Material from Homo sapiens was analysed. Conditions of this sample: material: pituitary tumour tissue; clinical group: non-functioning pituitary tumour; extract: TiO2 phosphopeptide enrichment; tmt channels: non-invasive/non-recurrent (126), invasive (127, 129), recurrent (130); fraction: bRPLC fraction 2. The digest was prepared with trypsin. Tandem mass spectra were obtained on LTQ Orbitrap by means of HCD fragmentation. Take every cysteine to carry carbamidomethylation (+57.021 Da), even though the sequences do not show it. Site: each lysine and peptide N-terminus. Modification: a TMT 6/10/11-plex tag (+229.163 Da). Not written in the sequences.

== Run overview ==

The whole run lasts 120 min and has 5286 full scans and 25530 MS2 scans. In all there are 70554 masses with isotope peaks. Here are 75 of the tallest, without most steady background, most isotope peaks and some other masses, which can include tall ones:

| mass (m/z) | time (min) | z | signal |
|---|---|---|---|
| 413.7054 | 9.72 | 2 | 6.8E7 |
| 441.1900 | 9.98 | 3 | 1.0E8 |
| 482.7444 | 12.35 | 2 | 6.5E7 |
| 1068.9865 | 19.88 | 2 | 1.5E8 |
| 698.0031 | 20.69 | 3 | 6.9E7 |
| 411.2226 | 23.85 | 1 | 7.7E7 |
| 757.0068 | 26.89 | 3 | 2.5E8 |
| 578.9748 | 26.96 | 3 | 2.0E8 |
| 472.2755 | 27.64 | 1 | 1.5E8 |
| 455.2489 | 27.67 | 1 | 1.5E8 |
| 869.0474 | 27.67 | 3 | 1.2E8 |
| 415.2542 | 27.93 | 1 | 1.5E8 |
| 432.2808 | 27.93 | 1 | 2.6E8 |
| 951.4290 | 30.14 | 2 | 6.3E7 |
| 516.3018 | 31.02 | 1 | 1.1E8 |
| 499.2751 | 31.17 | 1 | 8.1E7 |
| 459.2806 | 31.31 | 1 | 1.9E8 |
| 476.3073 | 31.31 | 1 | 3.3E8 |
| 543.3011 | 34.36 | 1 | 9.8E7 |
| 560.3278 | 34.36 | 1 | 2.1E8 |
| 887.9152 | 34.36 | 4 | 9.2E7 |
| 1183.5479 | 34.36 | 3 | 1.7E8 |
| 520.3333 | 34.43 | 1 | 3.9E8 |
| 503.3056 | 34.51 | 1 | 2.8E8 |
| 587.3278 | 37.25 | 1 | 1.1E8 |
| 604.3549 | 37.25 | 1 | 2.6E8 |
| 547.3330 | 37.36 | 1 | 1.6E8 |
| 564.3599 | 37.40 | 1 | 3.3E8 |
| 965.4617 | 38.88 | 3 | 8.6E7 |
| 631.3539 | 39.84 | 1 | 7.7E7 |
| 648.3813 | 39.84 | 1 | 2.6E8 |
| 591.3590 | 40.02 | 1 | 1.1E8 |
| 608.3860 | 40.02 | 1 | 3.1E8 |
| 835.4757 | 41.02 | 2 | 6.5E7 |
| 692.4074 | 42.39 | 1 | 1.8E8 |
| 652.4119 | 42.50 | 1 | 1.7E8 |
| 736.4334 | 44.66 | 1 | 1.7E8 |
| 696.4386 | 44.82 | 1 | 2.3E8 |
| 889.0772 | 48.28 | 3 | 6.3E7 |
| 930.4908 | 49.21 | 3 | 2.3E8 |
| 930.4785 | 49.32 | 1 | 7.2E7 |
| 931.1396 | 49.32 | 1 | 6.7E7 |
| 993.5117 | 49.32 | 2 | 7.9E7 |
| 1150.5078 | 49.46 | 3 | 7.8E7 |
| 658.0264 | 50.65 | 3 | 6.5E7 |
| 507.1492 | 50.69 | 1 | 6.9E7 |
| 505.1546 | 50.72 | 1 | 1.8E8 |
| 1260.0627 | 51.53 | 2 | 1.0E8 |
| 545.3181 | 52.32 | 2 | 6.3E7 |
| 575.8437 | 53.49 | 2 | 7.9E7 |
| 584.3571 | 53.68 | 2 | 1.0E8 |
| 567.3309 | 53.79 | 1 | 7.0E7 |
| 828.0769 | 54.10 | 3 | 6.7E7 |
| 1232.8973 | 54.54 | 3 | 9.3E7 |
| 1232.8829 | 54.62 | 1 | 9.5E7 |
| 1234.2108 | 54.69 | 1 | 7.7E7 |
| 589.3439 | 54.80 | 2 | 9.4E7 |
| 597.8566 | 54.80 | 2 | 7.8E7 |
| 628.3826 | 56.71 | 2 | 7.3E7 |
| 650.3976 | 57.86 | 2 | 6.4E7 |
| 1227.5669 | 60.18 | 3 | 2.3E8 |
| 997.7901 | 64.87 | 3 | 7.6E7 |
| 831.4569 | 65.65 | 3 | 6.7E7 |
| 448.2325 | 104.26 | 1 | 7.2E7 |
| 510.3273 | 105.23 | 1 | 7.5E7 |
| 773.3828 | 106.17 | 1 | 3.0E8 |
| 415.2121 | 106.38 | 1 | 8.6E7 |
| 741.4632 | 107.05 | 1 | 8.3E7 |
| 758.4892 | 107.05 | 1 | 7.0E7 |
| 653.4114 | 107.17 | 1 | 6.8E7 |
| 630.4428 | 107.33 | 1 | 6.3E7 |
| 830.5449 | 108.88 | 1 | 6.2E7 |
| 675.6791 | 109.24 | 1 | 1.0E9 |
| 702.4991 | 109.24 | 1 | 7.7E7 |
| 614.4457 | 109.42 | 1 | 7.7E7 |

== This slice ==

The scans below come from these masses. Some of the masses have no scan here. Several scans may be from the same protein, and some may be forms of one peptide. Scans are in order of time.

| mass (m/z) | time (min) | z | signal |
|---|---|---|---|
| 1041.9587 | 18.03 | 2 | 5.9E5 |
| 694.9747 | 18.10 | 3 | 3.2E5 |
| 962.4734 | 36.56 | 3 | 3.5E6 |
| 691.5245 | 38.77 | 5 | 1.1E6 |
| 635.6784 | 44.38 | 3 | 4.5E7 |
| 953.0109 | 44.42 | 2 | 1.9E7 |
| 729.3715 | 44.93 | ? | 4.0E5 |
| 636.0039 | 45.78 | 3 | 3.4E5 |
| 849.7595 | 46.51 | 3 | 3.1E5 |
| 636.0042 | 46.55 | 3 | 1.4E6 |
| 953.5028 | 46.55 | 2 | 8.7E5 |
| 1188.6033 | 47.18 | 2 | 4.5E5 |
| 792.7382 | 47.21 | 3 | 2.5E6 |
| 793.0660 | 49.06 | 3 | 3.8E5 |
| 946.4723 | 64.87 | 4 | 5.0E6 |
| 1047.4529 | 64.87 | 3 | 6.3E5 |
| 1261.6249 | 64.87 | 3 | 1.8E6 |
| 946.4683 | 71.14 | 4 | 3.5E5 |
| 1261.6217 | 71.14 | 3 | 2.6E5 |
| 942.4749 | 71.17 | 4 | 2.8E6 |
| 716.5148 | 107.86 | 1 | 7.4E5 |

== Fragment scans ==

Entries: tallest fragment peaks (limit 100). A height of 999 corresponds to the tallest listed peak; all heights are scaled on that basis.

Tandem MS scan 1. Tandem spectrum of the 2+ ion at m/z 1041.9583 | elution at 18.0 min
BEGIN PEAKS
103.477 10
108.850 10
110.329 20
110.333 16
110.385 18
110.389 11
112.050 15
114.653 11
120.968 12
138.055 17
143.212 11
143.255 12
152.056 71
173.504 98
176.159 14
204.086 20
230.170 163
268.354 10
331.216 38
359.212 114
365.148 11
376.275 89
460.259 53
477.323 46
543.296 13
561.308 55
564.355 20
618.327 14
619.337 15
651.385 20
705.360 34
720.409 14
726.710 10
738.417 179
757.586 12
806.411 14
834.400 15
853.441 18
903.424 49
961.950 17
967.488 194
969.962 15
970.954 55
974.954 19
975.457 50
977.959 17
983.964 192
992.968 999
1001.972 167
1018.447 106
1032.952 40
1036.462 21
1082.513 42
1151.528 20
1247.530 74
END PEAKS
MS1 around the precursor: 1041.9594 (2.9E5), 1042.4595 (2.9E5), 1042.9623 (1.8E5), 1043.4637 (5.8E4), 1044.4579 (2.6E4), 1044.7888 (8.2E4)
Fragment assignments: y1 376.275, y2 477.323, y3 564.355, y4 651.385, y5 738.417, y6 853.441, y8 967.488, y9 1082.513, b1 359.212, b2 460.259, b3 561.308, b4 618.327, b5 705.360, b6 834.400, y5-H2O 720.409, y10-H3PO4 1151.528, b3-H2O 543.296, b7-H3PO4 903.424, b8-H3PO4 1018.447, b11-H3PO4 1247.530, a1 331.216, a6 806.411, precursor-H3PO4²⁺ 992.968, precursor-H2O²⁺ 1032.952, intact tag 230.170
Rank 1: ETTGSES[Phospho]DGGDSSSTK
Confidence: secure, 99%

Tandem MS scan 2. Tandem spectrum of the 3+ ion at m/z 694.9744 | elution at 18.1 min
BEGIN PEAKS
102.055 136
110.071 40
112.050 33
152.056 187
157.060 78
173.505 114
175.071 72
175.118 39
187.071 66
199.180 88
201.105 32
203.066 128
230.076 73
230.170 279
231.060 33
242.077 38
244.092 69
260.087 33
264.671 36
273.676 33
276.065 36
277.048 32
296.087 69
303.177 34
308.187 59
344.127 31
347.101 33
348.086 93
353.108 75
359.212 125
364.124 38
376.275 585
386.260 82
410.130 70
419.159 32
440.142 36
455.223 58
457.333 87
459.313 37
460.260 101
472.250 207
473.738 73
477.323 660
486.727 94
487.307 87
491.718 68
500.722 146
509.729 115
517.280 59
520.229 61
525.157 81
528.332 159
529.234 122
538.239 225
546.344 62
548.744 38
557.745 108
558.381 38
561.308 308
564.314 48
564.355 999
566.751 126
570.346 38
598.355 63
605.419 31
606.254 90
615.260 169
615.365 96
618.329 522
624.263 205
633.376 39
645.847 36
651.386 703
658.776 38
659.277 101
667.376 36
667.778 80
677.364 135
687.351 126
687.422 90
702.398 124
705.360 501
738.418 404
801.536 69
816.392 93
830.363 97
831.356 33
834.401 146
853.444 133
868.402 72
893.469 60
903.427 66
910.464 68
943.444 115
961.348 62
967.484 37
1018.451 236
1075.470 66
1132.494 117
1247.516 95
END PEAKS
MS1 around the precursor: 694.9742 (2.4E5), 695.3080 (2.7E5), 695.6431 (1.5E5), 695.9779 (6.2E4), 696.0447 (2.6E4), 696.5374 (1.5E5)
Same neutral mass as scan 1, in a different charge state and at about the same time. Recurring here: scan 1's b6, y1, y2, y3, y4, y5, y6 and y8.
Fragment assignments: y1 376.275, y2 477.323, y3 564.355, y4 651.386, y5 738.418, y6 853.444, y7 910.464, y8 967.484, b1 359.212, b2 460.260, b3 561.308, b4 618.329, b5 705.360, b6 834.401, y2-H2O 459.313, y3-H2O 546.344, y3-H2O²⁺ 273.676, y4-H2O 633.376, b5-H2O 687.351, b6-H2O 816.392, b7-H3PO4 903.427, b8-H3PO4 1018.451, b9-H3PO4 1075.470, b10-H3PO4 1132.494, b11-H3PO4 1247.516, a5 677.364, internal-SS-H2O 157.060, internal-SS 175.071, internal-DS 203.066, internal-DGG 230.076, internal-GDS-H2O 242.077, internal-GDS 260.087, Imm-E 102.055, intact tag 230.170
Rank 1: ETTGSES[Phospho]DGGDSSSTK
Confidence: secure, 99%

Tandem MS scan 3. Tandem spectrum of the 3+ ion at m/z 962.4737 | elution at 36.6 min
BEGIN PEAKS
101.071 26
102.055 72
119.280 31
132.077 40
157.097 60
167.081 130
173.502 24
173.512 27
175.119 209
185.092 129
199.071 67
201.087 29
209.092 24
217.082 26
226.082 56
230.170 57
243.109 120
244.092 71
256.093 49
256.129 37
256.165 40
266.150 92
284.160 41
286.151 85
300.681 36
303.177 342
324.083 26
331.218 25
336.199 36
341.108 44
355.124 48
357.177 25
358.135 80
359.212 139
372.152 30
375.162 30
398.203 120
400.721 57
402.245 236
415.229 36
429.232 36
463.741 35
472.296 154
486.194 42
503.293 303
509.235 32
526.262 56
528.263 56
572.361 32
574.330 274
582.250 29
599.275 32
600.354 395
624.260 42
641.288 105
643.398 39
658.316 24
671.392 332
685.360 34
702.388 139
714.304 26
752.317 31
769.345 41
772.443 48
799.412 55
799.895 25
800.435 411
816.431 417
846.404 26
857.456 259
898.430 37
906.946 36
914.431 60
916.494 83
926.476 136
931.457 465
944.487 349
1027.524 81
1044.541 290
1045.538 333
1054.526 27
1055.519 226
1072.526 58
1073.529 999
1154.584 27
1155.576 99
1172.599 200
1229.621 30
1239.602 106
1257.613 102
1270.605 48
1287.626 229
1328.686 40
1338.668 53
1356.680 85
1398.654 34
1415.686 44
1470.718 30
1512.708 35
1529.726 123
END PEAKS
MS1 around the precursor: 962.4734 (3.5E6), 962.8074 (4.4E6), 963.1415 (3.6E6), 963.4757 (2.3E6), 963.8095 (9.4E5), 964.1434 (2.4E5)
Fragment assignments: y1 175.119, y2 303.177, y3 402.245, y4 503.293, y5 574.330, y6 702.388, y7 816.431, y8 931.457, y9 1044.541, y10 1172.599, y11 1287.626, y12 1415.686, y13 1529.726, y16²⁺ 906.946, b1 359.212, b2 472.296, b3 600.354, b4 671.392, b5 800.435, b6 857.456, b7 944.487, b8 1073.529, b10 1257.613, b11 1356.680, b12 1470.718, y2-NH3 286.151, y6-NH3 685.360, y7-NH3 799.412, y8-NH3 914.431, y9-NH3 1027.524, y10-H2O 1154.584, y10-NH3 1155.576, y11-NH3 1270.605, y12-NH3 1398.654, y13-NH3 1512.708, y16-NH3²⁺ 898.430, b7-H2O 926.476, b8-H2O 1055.519, b10-H2O 1239.602, b11-H2O 1338.668, a1 331.218, a3 572.361, a4 643.398, a5 772.443, a7 916.494, a8 1045.538, a10 1229.621, a11 1328.686, internal-PS-CO 157.097, internal-PS-H2O 167.081, internal-PS 185.092, internal-SE-H2O 199.071, internal-AE 201.087, internal-SE 217.082, internal-NQ 243.109, internal-QD 244.092, internal-PSV-H2O 266.150, internal-PSV 284.160, internal-DQL 357.177, internal-NQD 358.135, internal-QDQ 372.152, internal-PSVN 398.203, internal-NQDQ 486.194, internal-PSVNQ 526.262, internal-PSVNQD 641.288, Imm-Q 101.071, Imm-E 102.055, intact tag 230.170
Rank 1: ELQAEGSEPSVNQDQLDNQATVQR
Confidence: secure, 99%

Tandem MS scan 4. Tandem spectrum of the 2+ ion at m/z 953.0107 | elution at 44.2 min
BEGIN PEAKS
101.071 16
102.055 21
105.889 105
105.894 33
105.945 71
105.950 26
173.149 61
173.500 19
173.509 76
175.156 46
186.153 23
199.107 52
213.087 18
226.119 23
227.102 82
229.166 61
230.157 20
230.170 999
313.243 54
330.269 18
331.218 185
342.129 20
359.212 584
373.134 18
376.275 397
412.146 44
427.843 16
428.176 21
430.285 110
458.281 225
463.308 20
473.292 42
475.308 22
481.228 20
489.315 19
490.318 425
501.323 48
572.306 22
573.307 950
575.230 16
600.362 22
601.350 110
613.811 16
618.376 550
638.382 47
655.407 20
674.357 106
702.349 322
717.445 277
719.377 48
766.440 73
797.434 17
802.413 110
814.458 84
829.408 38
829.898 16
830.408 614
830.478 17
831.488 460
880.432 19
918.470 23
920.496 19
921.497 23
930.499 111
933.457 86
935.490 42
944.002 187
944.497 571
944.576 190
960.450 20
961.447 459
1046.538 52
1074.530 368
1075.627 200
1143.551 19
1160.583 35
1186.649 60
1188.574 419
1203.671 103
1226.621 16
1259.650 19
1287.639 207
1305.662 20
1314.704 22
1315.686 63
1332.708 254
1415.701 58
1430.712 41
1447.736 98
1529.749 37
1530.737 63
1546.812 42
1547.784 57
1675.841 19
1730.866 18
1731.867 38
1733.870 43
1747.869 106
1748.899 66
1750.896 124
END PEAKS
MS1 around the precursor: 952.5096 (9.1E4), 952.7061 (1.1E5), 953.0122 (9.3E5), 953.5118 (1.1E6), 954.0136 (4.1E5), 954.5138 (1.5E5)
Fragment assignments: y1 376.275, y2 490.318, y3 618.376, y4 717.445, y5 831.488, y6 944.576, y8 1203.671, y9 1332.708, y10 1447.736, y11 1546.812, b1 359.212, b2 458.281, b3 573.307, b4 702.349, b5 830.408, b6 961.447, b7 1074.530, b8 1188.574, b9 1287.639, b10 1415.701, b11 1529.749, y2-NH3 473.292, y3-H2O 600.362, y3-NH3 601.350, y5-NH3 814.458, y8-NH3 1186.649, y9-H2O 1314.704, y9-NH3 1315.686, y10-NH3 1430.712, a1 331.218, a2 430.285, a4 674.357, a5 802.413, a6 933.457, a7 1046.538, a8 1160.583, a9 1259.650, precursor-H2O²⁺ 944.002, precursor-NH3²⁺ 944.497, internal-DEQ 373.134, Imm-Q 101.071, Imm-E 102.055, intact tag 230.170
Rank 1: EVDEQMLNVQNK
Confidence: secure, 99%

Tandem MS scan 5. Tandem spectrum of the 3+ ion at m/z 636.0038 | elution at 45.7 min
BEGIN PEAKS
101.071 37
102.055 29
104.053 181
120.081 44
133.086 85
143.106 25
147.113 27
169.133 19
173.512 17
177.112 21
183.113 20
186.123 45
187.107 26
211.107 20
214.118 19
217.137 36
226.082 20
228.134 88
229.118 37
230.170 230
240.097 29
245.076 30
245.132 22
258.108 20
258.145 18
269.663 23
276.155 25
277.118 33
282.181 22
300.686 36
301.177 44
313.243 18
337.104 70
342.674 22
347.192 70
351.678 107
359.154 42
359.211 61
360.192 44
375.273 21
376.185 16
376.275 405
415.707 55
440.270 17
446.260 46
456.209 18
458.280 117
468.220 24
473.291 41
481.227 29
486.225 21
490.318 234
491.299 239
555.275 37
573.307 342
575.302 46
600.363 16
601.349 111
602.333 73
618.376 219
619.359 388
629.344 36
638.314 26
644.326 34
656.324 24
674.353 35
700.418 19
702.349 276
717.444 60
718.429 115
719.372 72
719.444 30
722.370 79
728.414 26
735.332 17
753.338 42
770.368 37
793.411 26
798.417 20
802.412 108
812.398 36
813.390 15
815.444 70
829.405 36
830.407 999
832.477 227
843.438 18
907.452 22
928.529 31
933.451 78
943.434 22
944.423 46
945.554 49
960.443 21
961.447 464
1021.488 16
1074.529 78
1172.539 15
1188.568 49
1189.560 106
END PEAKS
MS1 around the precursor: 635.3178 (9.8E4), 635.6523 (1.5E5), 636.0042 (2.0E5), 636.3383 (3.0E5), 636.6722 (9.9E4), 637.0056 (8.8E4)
Compared with scan 4, this peptide measures about 0.98 Da heavier. Shared peaks include that scan's b2, b3, b4, b5, b6, b7, b8 and y1. Moved by the same mass: scan 4's y2 to 491.299, y3 to 619.359, y4 to 718.429, y5 to 832.477, y6 to 945.554.
Fragment assignments: y1 376.275, y2 491.299, y3 619.359, y4 718.429, y5 832.477, y6 945.554, b1 359.211, b2 458.280, b3 573.307, b4 702.349, b5 830.407, b6 961.447, b7 1074.529, b8 1188.568, y2-H2O 473.291, y3-H2O 601.349, y3-NH3 602.333, y4-H2O 700.418, y5-NH3 815.444, y6-NH3 928.529, b2-H2O 440.270, b5-H2O 812.398, b6-H2O 943.434, b6-NH3 944.423, a4 674.353, a5 802.412, a6 933.451, internal-NV-CO 186.123, internal-NV 214.118, internal-ML-CO 217.137, internal-LN 228.134, internal-EQ-H2O 240.097, internal-DE 245.076, internal-ML 245.132, internal-EQ 258.108, Imm-Q 101.071, Imm-E 102.055, Imm-M 104.053, intact tag 230.170
Rank 1: EVDEQMLNVQN[Deamidated]K
Confidence: uncertain, 50%
Not ruled out: EVDEQMLNVQ[Deamidated]NK (uncertain, 40%); EVDEQMLN[Deamidated]VQNK (outside chance, 5%)
The peaks do not settle the modification site.

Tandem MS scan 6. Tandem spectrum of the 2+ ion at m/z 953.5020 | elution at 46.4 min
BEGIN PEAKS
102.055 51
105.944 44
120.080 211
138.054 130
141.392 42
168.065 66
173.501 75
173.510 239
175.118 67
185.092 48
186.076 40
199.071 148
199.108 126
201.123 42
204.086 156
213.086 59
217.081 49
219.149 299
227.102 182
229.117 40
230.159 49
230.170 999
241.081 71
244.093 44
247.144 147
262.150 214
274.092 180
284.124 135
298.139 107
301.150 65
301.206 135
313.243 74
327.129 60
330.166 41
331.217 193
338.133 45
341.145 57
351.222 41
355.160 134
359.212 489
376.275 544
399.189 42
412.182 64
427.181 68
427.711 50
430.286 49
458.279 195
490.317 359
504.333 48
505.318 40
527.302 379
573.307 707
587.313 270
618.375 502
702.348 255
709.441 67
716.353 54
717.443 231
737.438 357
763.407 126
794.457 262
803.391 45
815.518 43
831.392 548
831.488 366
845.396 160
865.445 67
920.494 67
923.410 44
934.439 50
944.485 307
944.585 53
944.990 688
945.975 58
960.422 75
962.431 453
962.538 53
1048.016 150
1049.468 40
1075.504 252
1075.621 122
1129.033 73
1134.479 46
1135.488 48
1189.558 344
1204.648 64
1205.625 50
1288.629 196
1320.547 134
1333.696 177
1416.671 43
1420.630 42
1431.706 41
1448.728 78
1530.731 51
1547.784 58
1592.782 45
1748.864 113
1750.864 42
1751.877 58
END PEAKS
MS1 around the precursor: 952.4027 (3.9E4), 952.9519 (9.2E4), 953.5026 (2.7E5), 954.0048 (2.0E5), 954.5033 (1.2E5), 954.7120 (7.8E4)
Compared with scan 4, this peptide measures about 0.98 Da heavier. Recurring here: that scan's b2, b3, b4, y1, y2, y3, y4 and y5. Moved by the same mass: that scan's b5 to 831.392, b6 to 962.431, b8 to 1189.558, b9 to 1288.629, b11 to 1530.731.
Fragment assignments: y1 376.275, y2 490.317, y3 618.375, y4 717.443, y5 831.488, y7 1075.621, y8 1204.648, y9 1333.696, y10 1448.728, y11 1547.784, b1 359.212, b2 458.279, b3 573.307, b4 702.348, b5 831.392, b6 962.431, b8 1189.558, b9 1288.629, b11 1530.731, y10-NH3 1431.706, y10-NH3²⁺ 716.353, a1 331.217, a2 430.286, a5 803.391, a6 934.439, precursor-NH3²⁺ 944.990, Imm-E 102.055, intact tag 230.170
Rank 1: EVDEQ[Deamidated]MLNVQNK
Confidence: secure, 99%

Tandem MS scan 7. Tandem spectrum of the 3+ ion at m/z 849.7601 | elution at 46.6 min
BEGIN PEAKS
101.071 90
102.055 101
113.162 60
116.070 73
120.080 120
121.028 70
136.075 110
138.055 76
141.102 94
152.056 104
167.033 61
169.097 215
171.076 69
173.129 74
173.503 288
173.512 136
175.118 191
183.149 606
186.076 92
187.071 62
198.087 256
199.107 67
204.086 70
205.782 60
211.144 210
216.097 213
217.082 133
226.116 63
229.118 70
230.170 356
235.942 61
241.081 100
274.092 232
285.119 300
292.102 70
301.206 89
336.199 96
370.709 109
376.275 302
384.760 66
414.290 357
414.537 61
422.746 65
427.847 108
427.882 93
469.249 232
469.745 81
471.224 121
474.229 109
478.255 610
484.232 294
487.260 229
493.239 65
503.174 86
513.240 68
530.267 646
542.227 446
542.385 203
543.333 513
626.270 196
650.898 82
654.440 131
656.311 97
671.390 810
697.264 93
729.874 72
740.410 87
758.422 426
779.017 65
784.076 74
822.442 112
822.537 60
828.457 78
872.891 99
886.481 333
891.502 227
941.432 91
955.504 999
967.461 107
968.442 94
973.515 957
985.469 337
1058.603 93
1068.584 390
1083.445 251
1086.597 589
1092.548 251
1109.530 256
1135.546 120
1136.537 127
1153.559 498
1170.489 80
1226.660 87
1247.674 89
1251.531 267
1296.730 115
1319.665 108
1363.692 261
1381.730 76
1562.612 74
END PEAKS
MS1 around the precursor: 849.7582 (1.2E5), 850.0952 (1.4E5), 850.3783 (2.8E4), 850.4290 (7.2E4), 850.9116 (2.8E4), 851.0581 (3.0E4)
Fragment assignments: y5 530.267, y6 697.264, y10 1083.445, y10²⁺ 542.227, y12 1251.531, y12²⁺ 626.270, b1 301.206, b2 414.290, b3 543.333, b4 671.390, b5 758.422, b6 886.481, b7 973.515, b8 1086.597, b10 1296.730, y5-NH3 513.240, y10-H3PO4 985.469, y10-H3PO4²⁺ 493.239, y12-H3PO4 1153.559, y14-H3PO4 1363.692, b5-H2O 740.410, b7-H2O 955.504, b8-H2O 1068.584, a8 1058.603, internal-PA-CO 141.102, internal-PA 169.097, internal-LP-CO 183.149, internal-QS-H2O 198.087, internal-PT 199.107, internal-LP 211.144, internal-QS 216.097, Imm-Q 101.071, Imm-E 102.055, intact tag 230.170
Rank 1: ALEQSQSLPLPAPTSTS[Phospho]PSRGN
Confidence: probable, 95%

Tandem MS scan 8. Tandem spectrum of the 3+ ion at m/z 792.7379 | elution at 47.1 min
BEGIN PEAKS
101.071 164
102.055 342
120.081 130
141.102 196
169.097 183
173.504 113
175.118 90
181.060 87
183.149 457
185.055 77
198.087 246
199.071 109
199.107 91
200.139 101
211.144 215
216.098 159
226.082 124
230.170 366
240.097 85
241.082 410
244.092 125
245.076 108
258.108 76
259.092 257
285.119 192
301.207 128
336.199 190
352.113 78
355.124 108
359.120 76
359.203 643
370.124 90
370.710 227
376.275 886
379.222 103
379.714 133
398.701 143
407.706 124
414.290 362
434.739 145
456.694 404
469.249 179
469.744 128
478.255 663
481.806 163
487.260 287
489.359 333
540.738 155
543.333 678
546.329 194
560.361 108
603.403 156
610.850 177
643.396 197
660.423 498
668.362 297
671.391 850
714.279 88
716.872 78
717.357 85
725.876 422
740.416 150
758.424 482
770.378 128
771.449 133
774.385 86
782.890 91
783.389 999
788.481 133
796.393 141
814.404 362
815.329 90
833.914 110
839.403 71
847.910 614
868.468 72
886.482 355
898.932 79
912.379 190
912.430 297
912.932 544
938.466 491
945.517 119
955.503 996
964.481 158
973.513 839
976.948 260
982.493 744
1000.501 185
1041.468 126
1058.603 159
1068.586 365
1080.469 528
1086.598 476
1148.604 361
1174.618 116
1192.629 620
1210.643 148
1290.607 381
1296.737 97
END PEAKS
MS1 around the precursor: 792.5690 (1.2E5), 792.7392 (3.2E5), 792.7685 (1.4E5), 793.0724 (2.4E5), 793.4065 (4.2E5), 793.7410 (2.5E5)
Against scan 7, the neutral mass is about 171.07 Da lighter. The peaks in common include scan 7's b2, b3, b4, b5, b6, b7, b8 and b10. Moved by the same mass, divided by the ion's charge: scan 7's y5 to 359.203 (y3 here), y10 to 912.379 (y8 here), y10²⁺ to 456.694 (y8²⁺ here), y12 to 1080.469 (y10 here), y12²⁺ to 540.738 (y10²⁺ here).
Fragment assignments: y1 175.118, y3 359.203, y6 714.279, y7 815.329, y8 912.379, y8²⁺ 456.694, y10 1080.469, y10²⁺ 540.738, y12 1290.607, b1 301.207, b2 414.290, b3 543.333, b4 671.391, b5 758.424, b6 886.482, b7 973.513, b8 1086.598, b10 1296.737, y7-H3PO4 717.357, y8-H3PO4 814.404, y8-H3PO4²⁺ 407.706, y10-H3PO4 982.493, y12-H3PO4 1192.629, b5-H2O 740.416, b6-H2O 868.468, b7-H2O 955.503, b8-H2O 1068.586, a4 643.396, a7 945.517, a8 1058.603, Imm-Q 101.071, Imm-E 102.055, intact tag 230.170
Rank 1: ALEQSQSLPLPAPTSTS[Phospho]PSR
Confidence: probable, 90%
Not ruled out: ALEQSQSLPLPAPTS[Phospho]TSPSR (outside chance, 5%)
The peaks do not settle the modification site.

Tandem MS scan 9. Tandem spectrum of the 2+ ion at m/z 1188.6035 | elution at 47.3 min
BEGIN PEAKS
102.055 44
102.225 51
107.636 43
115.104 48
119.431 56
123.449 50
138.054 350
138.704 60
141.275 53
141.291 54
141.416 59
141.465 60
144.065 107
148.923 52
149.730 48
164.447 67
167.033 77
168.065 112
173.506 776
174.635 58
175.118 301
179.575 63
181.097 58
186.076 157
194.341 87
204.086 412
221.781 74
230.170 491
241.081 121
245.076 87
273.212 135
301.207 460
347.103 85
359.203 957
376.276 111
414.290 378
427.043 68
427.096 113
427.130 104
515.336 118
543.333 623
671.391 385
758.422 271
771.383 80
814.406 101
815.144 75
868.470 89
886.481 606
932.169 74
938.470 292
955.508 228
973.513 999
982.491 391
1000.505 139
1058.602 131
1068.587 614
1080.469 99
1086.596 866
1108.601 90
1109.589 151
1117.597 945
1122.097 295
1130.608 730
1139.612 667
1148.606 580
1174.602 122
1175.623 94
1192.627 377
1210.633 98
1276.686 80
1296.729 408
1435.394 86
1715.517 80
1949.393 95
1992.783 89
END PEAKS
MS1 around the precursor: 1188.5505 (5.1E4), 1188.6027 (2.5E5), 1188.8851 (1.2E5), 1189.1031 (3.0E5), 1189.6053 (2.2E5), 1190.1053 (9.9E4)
The same neutral mass as scan 8, in a different charge state and at about the same time. Shared peaks include that scan's b5, b6, b7, b8, b10, y1, y3 and y10.
Fragment assignments: y1 175.118, y3 359.203, y10 1080.469, b1 301.207, b2 414.290, b3 543.333, b4 671.391, b5 758.422, b6 886.481, b7 973.513, b8 1086.596, b10 1296.729, y8-H3PO4 814.406, y10-H3PO4 982.491, y12-H3PO4 1192.627, b6-H2O 868.470, b7-H2O 955.508, b8-H2O 1068.587, a1 273.212, a3 515.336, a8 1058.602, precursor-H3PO4²⁺ 1139.612, Imm-E 102.055, intact tag 230.170
Rank 1: ALEQSQSLPLPAPTSTS[Phospho]PSR
Confidence: favoured, 80%
Not ruled out: ALEQSQSLPLPAPTS[Phospho]TSPSR (outside chance, 10%)
The peaks do not settle the modification site.

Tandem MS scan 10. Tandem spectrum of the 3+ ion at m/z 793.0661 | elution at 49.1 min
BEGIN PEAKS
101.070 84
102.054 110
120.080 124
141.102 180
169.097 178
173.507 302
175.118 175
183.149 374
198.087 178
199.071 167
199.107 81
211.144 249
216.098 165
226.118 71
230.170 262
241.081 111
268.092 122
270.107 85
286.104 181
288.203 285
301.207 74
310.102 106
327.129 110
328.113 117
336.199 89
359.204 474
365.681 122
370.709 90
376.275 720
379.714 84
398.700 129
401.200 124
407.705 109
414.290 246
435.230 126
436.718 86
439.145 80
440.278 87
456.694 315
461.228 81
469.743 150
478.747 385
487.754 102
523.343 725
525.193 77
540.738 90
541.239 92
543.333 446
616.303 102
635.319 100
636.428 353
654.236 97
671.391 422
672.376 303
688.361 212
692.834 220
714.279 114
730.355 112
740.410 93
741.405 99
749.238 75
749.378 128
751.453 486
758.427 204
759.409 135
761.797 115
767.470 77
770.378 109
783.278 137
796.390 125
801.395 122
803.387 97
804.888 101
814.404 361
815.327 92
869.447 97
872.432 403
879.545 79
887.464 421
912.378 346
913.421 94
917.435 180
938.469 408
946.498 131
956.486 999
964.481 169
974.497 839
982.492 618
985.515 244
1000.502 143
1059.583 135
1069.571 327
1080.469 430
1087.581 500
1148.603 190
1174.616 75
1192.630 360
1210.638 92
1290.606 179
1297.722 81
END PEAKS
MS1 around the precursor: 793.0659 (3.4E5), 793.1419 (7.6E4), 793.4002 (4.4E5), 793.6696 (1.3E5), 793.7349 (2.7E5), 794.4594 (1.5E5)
Compared with scan 8, the neutral mass is about 0.98 Da heavier. The peaks in common include scan 8's y3, y6, y7, y8, y8²⁺, y10, y10²⁺ and y12. Moved by the same mass: that scan's b6 to 887.464, b7 to 974.497, b8 to 1087.581, b10 to 1297.722.
Fragment assignments: y1 175.118, y3 359.204, y6 714.279, y7 815.327, y8 912.378, y8²⁺ 456.694, y10 1080.469, y10²⁺ 540.738, y12 1290.606, b1 301.207, b2 414.290, b3 543.333, b4 671.391, b5 758.427, b6 887.464, b7 974.497, b8 1087.581, b10 1297.722, y6-H3PO4 616.303, y8-H3PO4 814.404, y8-H3PO4²⁺ 407.705, y10-H3PO4 982.492, y12-H3PO4 1192.630, b5-H2O 740.410, b6-H2O 869.447, b7-H2O 956.486, b8-H2O 1069.571, a7 946.498, a8 1059.583, internal-PA-CO 141.102, internal-PA 169.097, internal-LP-CO 183.149, internal-QS-H2O 198.087, internal-PT 199.107, internal-LP 211.144, internal-QS 216.098, Imm-Q 101.070, Imm-E 102.054, intact tag 230.170, y10²⁺ 13C 541.239
Rank 1: ALEQSQ[Deamidated]SLPLPAPTS[Phospho]TSPSR
Confidence: probable, 90%

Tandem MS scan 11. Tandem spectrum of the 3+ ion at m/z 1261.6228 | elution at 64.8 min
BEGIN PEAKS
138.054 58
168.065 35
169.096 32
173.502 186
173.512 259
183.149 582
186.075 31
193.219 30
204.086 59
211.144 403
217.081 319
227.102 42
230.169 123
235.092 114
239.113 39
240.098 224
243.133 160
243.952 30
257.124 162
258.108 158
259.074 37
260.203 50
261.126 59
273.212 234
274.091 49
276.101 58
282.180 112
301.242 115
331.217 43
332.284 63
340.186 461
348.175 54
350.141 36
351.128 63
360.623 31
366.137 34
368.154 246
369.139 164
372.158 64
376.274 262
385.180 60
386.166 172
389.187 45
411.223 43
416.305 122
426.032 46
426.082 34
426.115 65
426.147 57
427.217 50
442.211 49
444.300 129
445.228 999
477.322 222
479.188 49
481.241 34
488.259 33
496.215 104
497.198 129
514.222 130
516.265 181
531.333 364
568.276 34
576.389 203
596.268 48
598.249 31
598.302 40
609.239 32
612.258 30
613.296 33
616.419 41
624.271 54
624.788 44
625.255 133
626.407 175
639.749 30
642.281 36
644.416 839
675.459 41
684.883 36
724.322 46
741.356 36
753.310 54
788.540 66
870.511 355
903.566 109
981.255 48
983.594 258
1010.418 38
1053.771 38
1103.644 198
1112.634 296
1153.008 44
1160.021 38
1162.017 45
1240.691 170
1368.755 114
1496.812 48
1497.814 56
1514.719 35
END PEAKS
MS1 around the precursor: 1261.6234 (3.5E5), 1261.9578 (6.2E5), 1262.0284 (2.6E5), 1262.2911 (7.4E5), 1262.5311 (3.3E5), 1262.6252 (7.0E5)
Fragment assignments: y2 235.092, y3 348.175, y4 445.228, y5 516.265, b1 331.217, b2 444.300, b3 531.333, b4 644.416, b6 870.511, b7 983.594, b8 1112.634, b9 1240.691, b10 1368.755, b11 1496.812, y2-H2O 217.081, y4-H2O 427.217, b4-H2O 626.407, a2 416.305, a4 616.419, internal-LAP 282.180, internal-LPE 340.186, internal-EQQ-H2O 368.154, internal-QQQ 385.180, internal-EQQ 386.166, internal-QM[Oxidation]L 389.187, internal-APLE 411.223, internal-EQQQ 514.222, intact tag 230.169, b11 13C 1497.814
Rank 1: TLSLPELEQQQEQQQEQQQEQVQM[Oxidation]LAPLES
Confidence: probable, 90%

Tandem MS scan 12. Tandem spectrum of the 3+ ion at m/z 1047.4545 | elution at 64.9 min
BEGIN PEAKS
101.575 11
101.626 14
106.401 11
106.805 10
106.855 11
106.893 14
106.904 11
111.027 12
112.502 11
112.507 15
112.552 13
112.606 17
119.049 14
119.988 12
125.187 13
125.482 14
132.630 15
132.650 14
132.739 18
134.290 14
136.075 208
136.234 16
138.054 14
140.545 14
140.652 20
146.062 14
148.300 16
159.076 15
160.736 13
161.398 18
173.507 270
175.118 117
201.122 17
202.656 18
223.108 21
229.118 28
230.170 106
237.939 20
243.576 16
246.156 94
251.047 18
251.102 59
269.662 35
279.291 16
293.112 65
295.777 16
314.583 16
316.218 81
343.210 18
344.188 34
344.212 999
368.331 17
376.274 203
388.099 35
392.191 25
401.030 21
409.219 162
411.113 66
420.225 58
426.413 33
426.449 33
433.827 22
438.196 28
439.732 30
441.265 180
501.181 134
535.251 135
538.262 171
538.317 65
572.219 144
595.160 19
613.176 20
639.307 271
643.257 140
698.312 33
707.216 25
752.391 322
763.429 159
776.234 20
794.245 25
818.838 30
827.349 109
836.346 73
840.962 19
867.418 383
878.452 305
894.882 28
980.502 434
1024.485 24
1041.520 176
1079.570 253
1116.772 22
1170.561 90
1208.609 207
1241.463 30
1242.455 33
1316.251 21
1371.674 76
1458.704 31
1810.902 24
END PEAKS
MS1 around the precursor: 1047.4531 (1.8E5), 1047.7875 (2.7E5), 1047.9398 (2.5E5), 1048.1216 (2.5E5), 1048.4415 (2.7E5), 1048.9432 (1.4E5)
Fragment assignments: y1 175.118, y2 246.156, y3 409.219, y4 538.262, y5 639.307, y6 752.391, y7 867.418, y8 980.502, y9 1079.570, y10 1208.609, y11 1371.674, y12 1458.704, b1 344.212, b2 441.265, b3 538.317, b5 763.429, b6 878.452, b7 1041.520, b8 1170.561, y3-NH3 392.191, b7-NH3 1024.485, a1 316.218, internal-EV-CO 201.122, internal-SY-CO 223.108, internal-EV 229.118, internal-SY 251.102, internal-YE 293.112, internal-PPPQ 420.225, internal-PPQD 438.196, internal-PPPQD 535.251, internal-PPPQDY 698.312, Imm-Y 136.075, intact tag 230.170
Rank 1: NPPPQDYES[Phospho]DDDSYEVLDLTEYAR
Confidence: favoured, 80%
Not ruled out: NPPPQDYESDDDS[Phospho]YEVLDLTEYAR (outside chance, 20%)
The peaks do not settle the modification site.

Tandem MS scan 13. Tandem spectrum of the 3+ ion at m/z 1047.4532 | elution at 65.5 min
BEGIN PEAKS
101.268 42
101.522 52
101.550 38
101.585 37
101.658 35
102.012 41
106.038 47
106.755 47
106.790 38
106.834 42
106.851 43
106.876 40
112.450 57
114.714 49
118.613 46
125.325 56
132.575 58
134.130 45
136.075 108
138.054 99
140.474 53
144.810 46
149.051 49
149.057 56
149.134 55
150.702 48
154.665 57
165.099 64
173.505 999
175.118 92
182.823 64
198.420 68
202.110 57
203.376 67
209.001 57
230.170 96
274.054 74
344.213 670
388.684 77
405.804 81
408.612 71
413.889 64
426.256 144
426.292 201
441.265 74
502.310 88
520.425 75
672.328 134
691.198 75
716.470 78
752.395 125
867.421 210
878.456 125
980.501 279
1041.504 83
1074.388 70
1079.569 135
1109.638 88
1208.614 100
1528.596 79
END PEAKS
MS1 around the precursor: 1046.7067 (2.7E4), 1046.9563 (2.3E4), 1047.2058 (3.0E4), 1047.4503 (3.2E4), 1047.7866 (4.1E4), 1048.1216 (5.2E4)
Fragment assignments: y1 175.118, y6 752.395, y7 867.421, y8 980.501, y9 1079.569, y10 1208.614, b1 344.213, b2 441.265, b6 878.456, b7 1041.504, Imm-Y 136.075, intact tag 230.170
Rank 1: NPPPQDYES[Phospho]DDDSYEVLDLTEYAR
Confidence: outside chance, 35%
Not ruled out: NPPPQDYESDDDS[Phospho]YEVLDLTEYAR (outside chance, 30%); NPPPQDYESDDDSY[Phospho]EVLDLTEYAR (outside chance, 10%); NPPPQDY[Phospho]ESDDDSYEVLDLTEYAR (outside chance, 10%)
The peaks do not settle the modification site.

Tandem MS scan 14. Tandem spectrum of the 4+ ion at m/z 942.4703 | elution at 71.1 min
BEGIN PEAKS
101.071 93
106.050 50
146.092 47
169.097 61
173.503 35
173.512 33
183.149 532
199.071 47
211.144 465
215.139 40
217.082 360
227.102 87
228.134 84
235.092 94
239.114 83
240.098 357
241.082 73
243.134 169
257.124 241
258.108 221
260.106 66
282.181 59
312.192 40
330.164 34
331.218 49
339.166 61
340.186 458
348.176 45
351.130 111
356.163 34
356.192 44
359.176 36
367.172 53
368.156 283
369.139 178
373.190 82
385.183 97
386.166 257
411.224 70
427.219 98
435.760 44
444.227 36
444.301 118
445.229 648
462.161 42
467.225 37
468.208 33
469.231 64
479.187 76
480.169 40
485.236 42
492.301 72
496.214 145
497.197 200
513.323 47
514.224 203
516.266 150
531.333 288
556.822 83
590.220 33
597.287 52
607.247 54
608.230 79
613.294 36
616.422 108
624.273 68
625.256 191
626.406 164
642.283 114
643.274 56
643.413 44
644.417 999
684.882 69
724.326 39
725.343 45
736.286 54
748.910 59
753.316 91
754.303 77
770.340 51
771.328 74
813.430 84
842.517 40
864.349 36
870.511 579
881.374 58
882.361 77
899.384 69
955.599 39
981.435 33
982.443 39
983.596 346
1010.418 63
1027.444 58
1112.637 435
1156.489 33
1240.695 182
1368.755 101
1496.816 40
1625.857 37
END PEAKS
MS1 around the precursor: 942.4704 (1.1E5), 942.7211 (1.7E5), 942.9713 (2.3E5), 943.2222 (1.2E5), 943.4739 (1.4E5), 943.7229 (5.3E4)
Compared with scan 11, the neutral mass is about 15.99 Da lighter. Shared peaks include scan 11's b8, b9, b10, b11, y2, y3, y4 and y5.
Fragment assignments: y1 106.050, y2 235.092, y3 348.176, y4 445.229, y5 516.266, b1 331.218, b2 444.301, b3 531.333, b4 644.417, b6 870.511, b7 983.596, b8 1112.637, b9 1240.695, b10 1368.755, b11 1496.816, b12 1625.857, y2-H2O 217.082, y3-H2O 330.164, y4-H2O 427.219, b3-H2O 513.323, b4-H2O 626.406, a4 616.422, a6 842.517, a7 955.599, internal-LAP 282.181, internal-LPE 340.186, internal-QVQ 356.192, internal-VQM 359.176, internal-EQQ-H2O 368.156, internal-QML 373.190, internal-QQQ 385.183, internal-EQQ 386.166, internal-APLE 411.224, internal-QMLA 444.227, internal-PELE 469.231, internal-QEQV 485.236, internal-EQQQ 514.224, internal-PELEQ 597.287, internal-PELEQQ 725.343, Imm-Q 101.071
Rank 1: TLSLPELEQQQEQQQEQQQEQVQMLAPLES
Confidence: secure, 99%

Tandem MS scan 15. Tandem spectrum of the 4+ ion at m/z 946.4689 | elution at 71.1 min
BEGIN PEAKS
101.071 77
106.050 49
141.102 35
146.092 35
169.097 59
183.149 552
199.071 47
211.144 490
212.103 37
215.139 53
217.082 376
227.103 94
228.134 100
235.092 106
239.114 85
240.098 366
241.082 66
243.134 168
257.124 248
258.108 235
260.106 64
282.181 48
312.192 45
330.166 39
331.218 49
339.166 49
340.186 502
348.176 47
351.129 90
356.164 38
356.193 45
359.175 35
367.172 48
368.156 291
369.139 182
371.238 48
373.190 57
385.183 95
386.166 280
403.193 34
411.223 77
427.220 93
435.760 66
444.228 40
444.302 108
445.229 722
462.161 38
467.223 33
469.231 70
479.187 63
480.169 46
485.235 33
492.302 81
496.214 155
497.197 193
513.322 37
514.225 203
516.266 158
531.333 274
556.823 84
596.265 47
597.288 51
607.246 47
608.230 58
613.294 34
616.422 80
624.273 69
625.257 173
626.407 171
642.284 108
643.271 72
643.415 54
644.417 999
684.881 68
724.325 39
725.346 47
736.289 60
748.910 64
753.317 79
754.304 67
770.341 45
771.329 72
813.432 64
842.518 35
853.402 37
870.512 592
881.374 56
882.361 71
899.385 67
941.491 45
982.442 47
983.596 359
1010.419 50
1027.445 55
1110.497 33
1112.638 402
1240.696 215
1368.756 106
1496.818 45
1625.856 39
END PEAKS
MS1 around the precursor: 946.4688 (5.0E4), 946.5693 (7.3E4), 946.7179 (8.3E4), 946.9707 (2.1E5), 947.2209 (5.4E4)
Same neutral mass as scan 11, at another charge, but 6 min later. Shared peaks include that scan's b8, b9, b10, b11, y2, y3, y4 and y5.
Fragment assignments: y1 106.050, y2 235.092, y3 348.176, y4 445.229, y5 516.266, b1 331.218, b2 444.302, b3 531.333, b4 644.417, b6 870.512, b7 983.596, b8 1112.638, b9 1240.696, b10 1368.756, b11 1496.818, b12 1625.856, y2-H2O 217.082, y3-H2O 330.166, y4-H2O 427.220, b3-H2O 513.322, b4-H2O 626.407, a4 616.422, a6 842.518, internal-LAP 282.181, internal-LPE 340.186, internal-QVQ 356.193, internal-EQQ-H2O 368.156, internal-QQQ 385.183, internal-EQQ 386.166, internal-APLE 411.223, internal-PELE 469.231, internal-QEQV 485.235, internal-EQQQ 514.225, internal-PELEQ 597.288, internal-PELEQQ 725.346, Imm-Q 101.071
Rank 1: TLSLPELEQQQEQQQEQQQEQVQM[Oxidation]LAPLES
Confidence: secure, 99%

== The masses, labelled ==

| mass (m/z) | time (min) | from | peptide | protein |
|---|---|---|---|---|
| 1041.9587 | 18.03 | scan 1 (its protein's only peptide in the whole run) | ETTGSES[Phospho]DGGDSSSTK | SH3KBP1 (rests on one peptide) |
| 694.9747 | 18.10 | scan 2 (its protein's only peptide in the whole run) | ETTGSES[Phospho]DGGDSSSTK | SH3KBP1 (rests on one peptide) |
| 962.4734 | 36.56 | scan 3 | ELQAEGSEPSVNQDQLDNQATVQR | MCF2L |
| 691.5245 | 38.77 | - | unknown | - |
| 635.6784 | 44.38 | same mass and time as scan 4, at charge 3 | EVDEQMLNVQNK | TUBB4B (or a close relative) |
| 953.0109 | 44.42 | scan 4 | EVDEQMLNVQNK | TUBB4B (or a close relative) |
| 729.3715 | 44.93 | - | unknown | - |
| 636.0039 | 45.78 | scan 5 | EVDEQMLNVQN[Deamidated]K (site uncertain) | TUBB4B (or a close relative) |
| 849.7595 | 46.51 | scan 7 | ALEQSQSLPLPAPTSTS[Phospho]PSRGN | MCF2L |
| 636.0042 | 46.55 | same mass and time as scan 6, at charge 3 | EVDEQ[Deamidated]MLNVQNK | TUBB4B (or a close relative) |
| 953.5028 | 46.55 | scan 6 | EVDEQ[Deamidated]MLNVQNK | TUBB4B (or a close relative) |
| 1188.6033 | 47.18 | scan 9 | ALEQSQSLPLPAPTSTS[Phospho]PSR (site uncertain) | MCF2L |
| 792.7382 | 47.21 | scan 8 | ALEQSQSLPLPAPTSTS[Phospho]PSR (site uncertain) | MCF2L |
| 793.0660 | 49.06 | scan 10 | ALEQSQ[Deamidated]SLPLPAPTS[Phospho]TSPSR | MCF2L |
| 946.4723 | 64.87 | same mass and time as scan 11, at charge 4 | TLSLPELEQQQEQQQEQQQEQVQM[Oxidation]LAPLES | APOA4 |
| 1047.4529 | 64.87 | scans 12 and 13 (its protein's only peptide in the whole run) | NPPPQDYES[Phospho]DDDSYEVLDLTEYAR (site uncertain) | FUNDC1 (rests on one peptide) |
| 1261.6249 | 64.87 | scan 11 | TLSLPELEQQQEQQQEQQQEQVQM[Oxidation]LAPLES | APOA4 |
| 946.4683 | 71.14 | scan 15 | TLSLPELEQQQEQQQEQQQEQVQM[Oxidation]LAPLES | APOA4 |
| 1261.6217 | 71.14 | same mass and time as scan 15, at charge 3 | TLSLPELEQQQEQQQEQQQEQVQM[Oxidation]LAPLES | APOA4 |
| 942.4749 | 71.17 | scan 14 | TLSLPELEQQQEQQQEQQQEQVQMLAPLES | APOA4 |
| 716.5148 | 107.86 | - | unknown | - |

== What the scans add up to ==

- Scans 3, 7, 8, 9 and 10: 3 peptides of Guanine nucleotide exchange factor DBS (MCF2L, O15068). These scans cover residues 301-324 and 959-980 of its 1137 residues.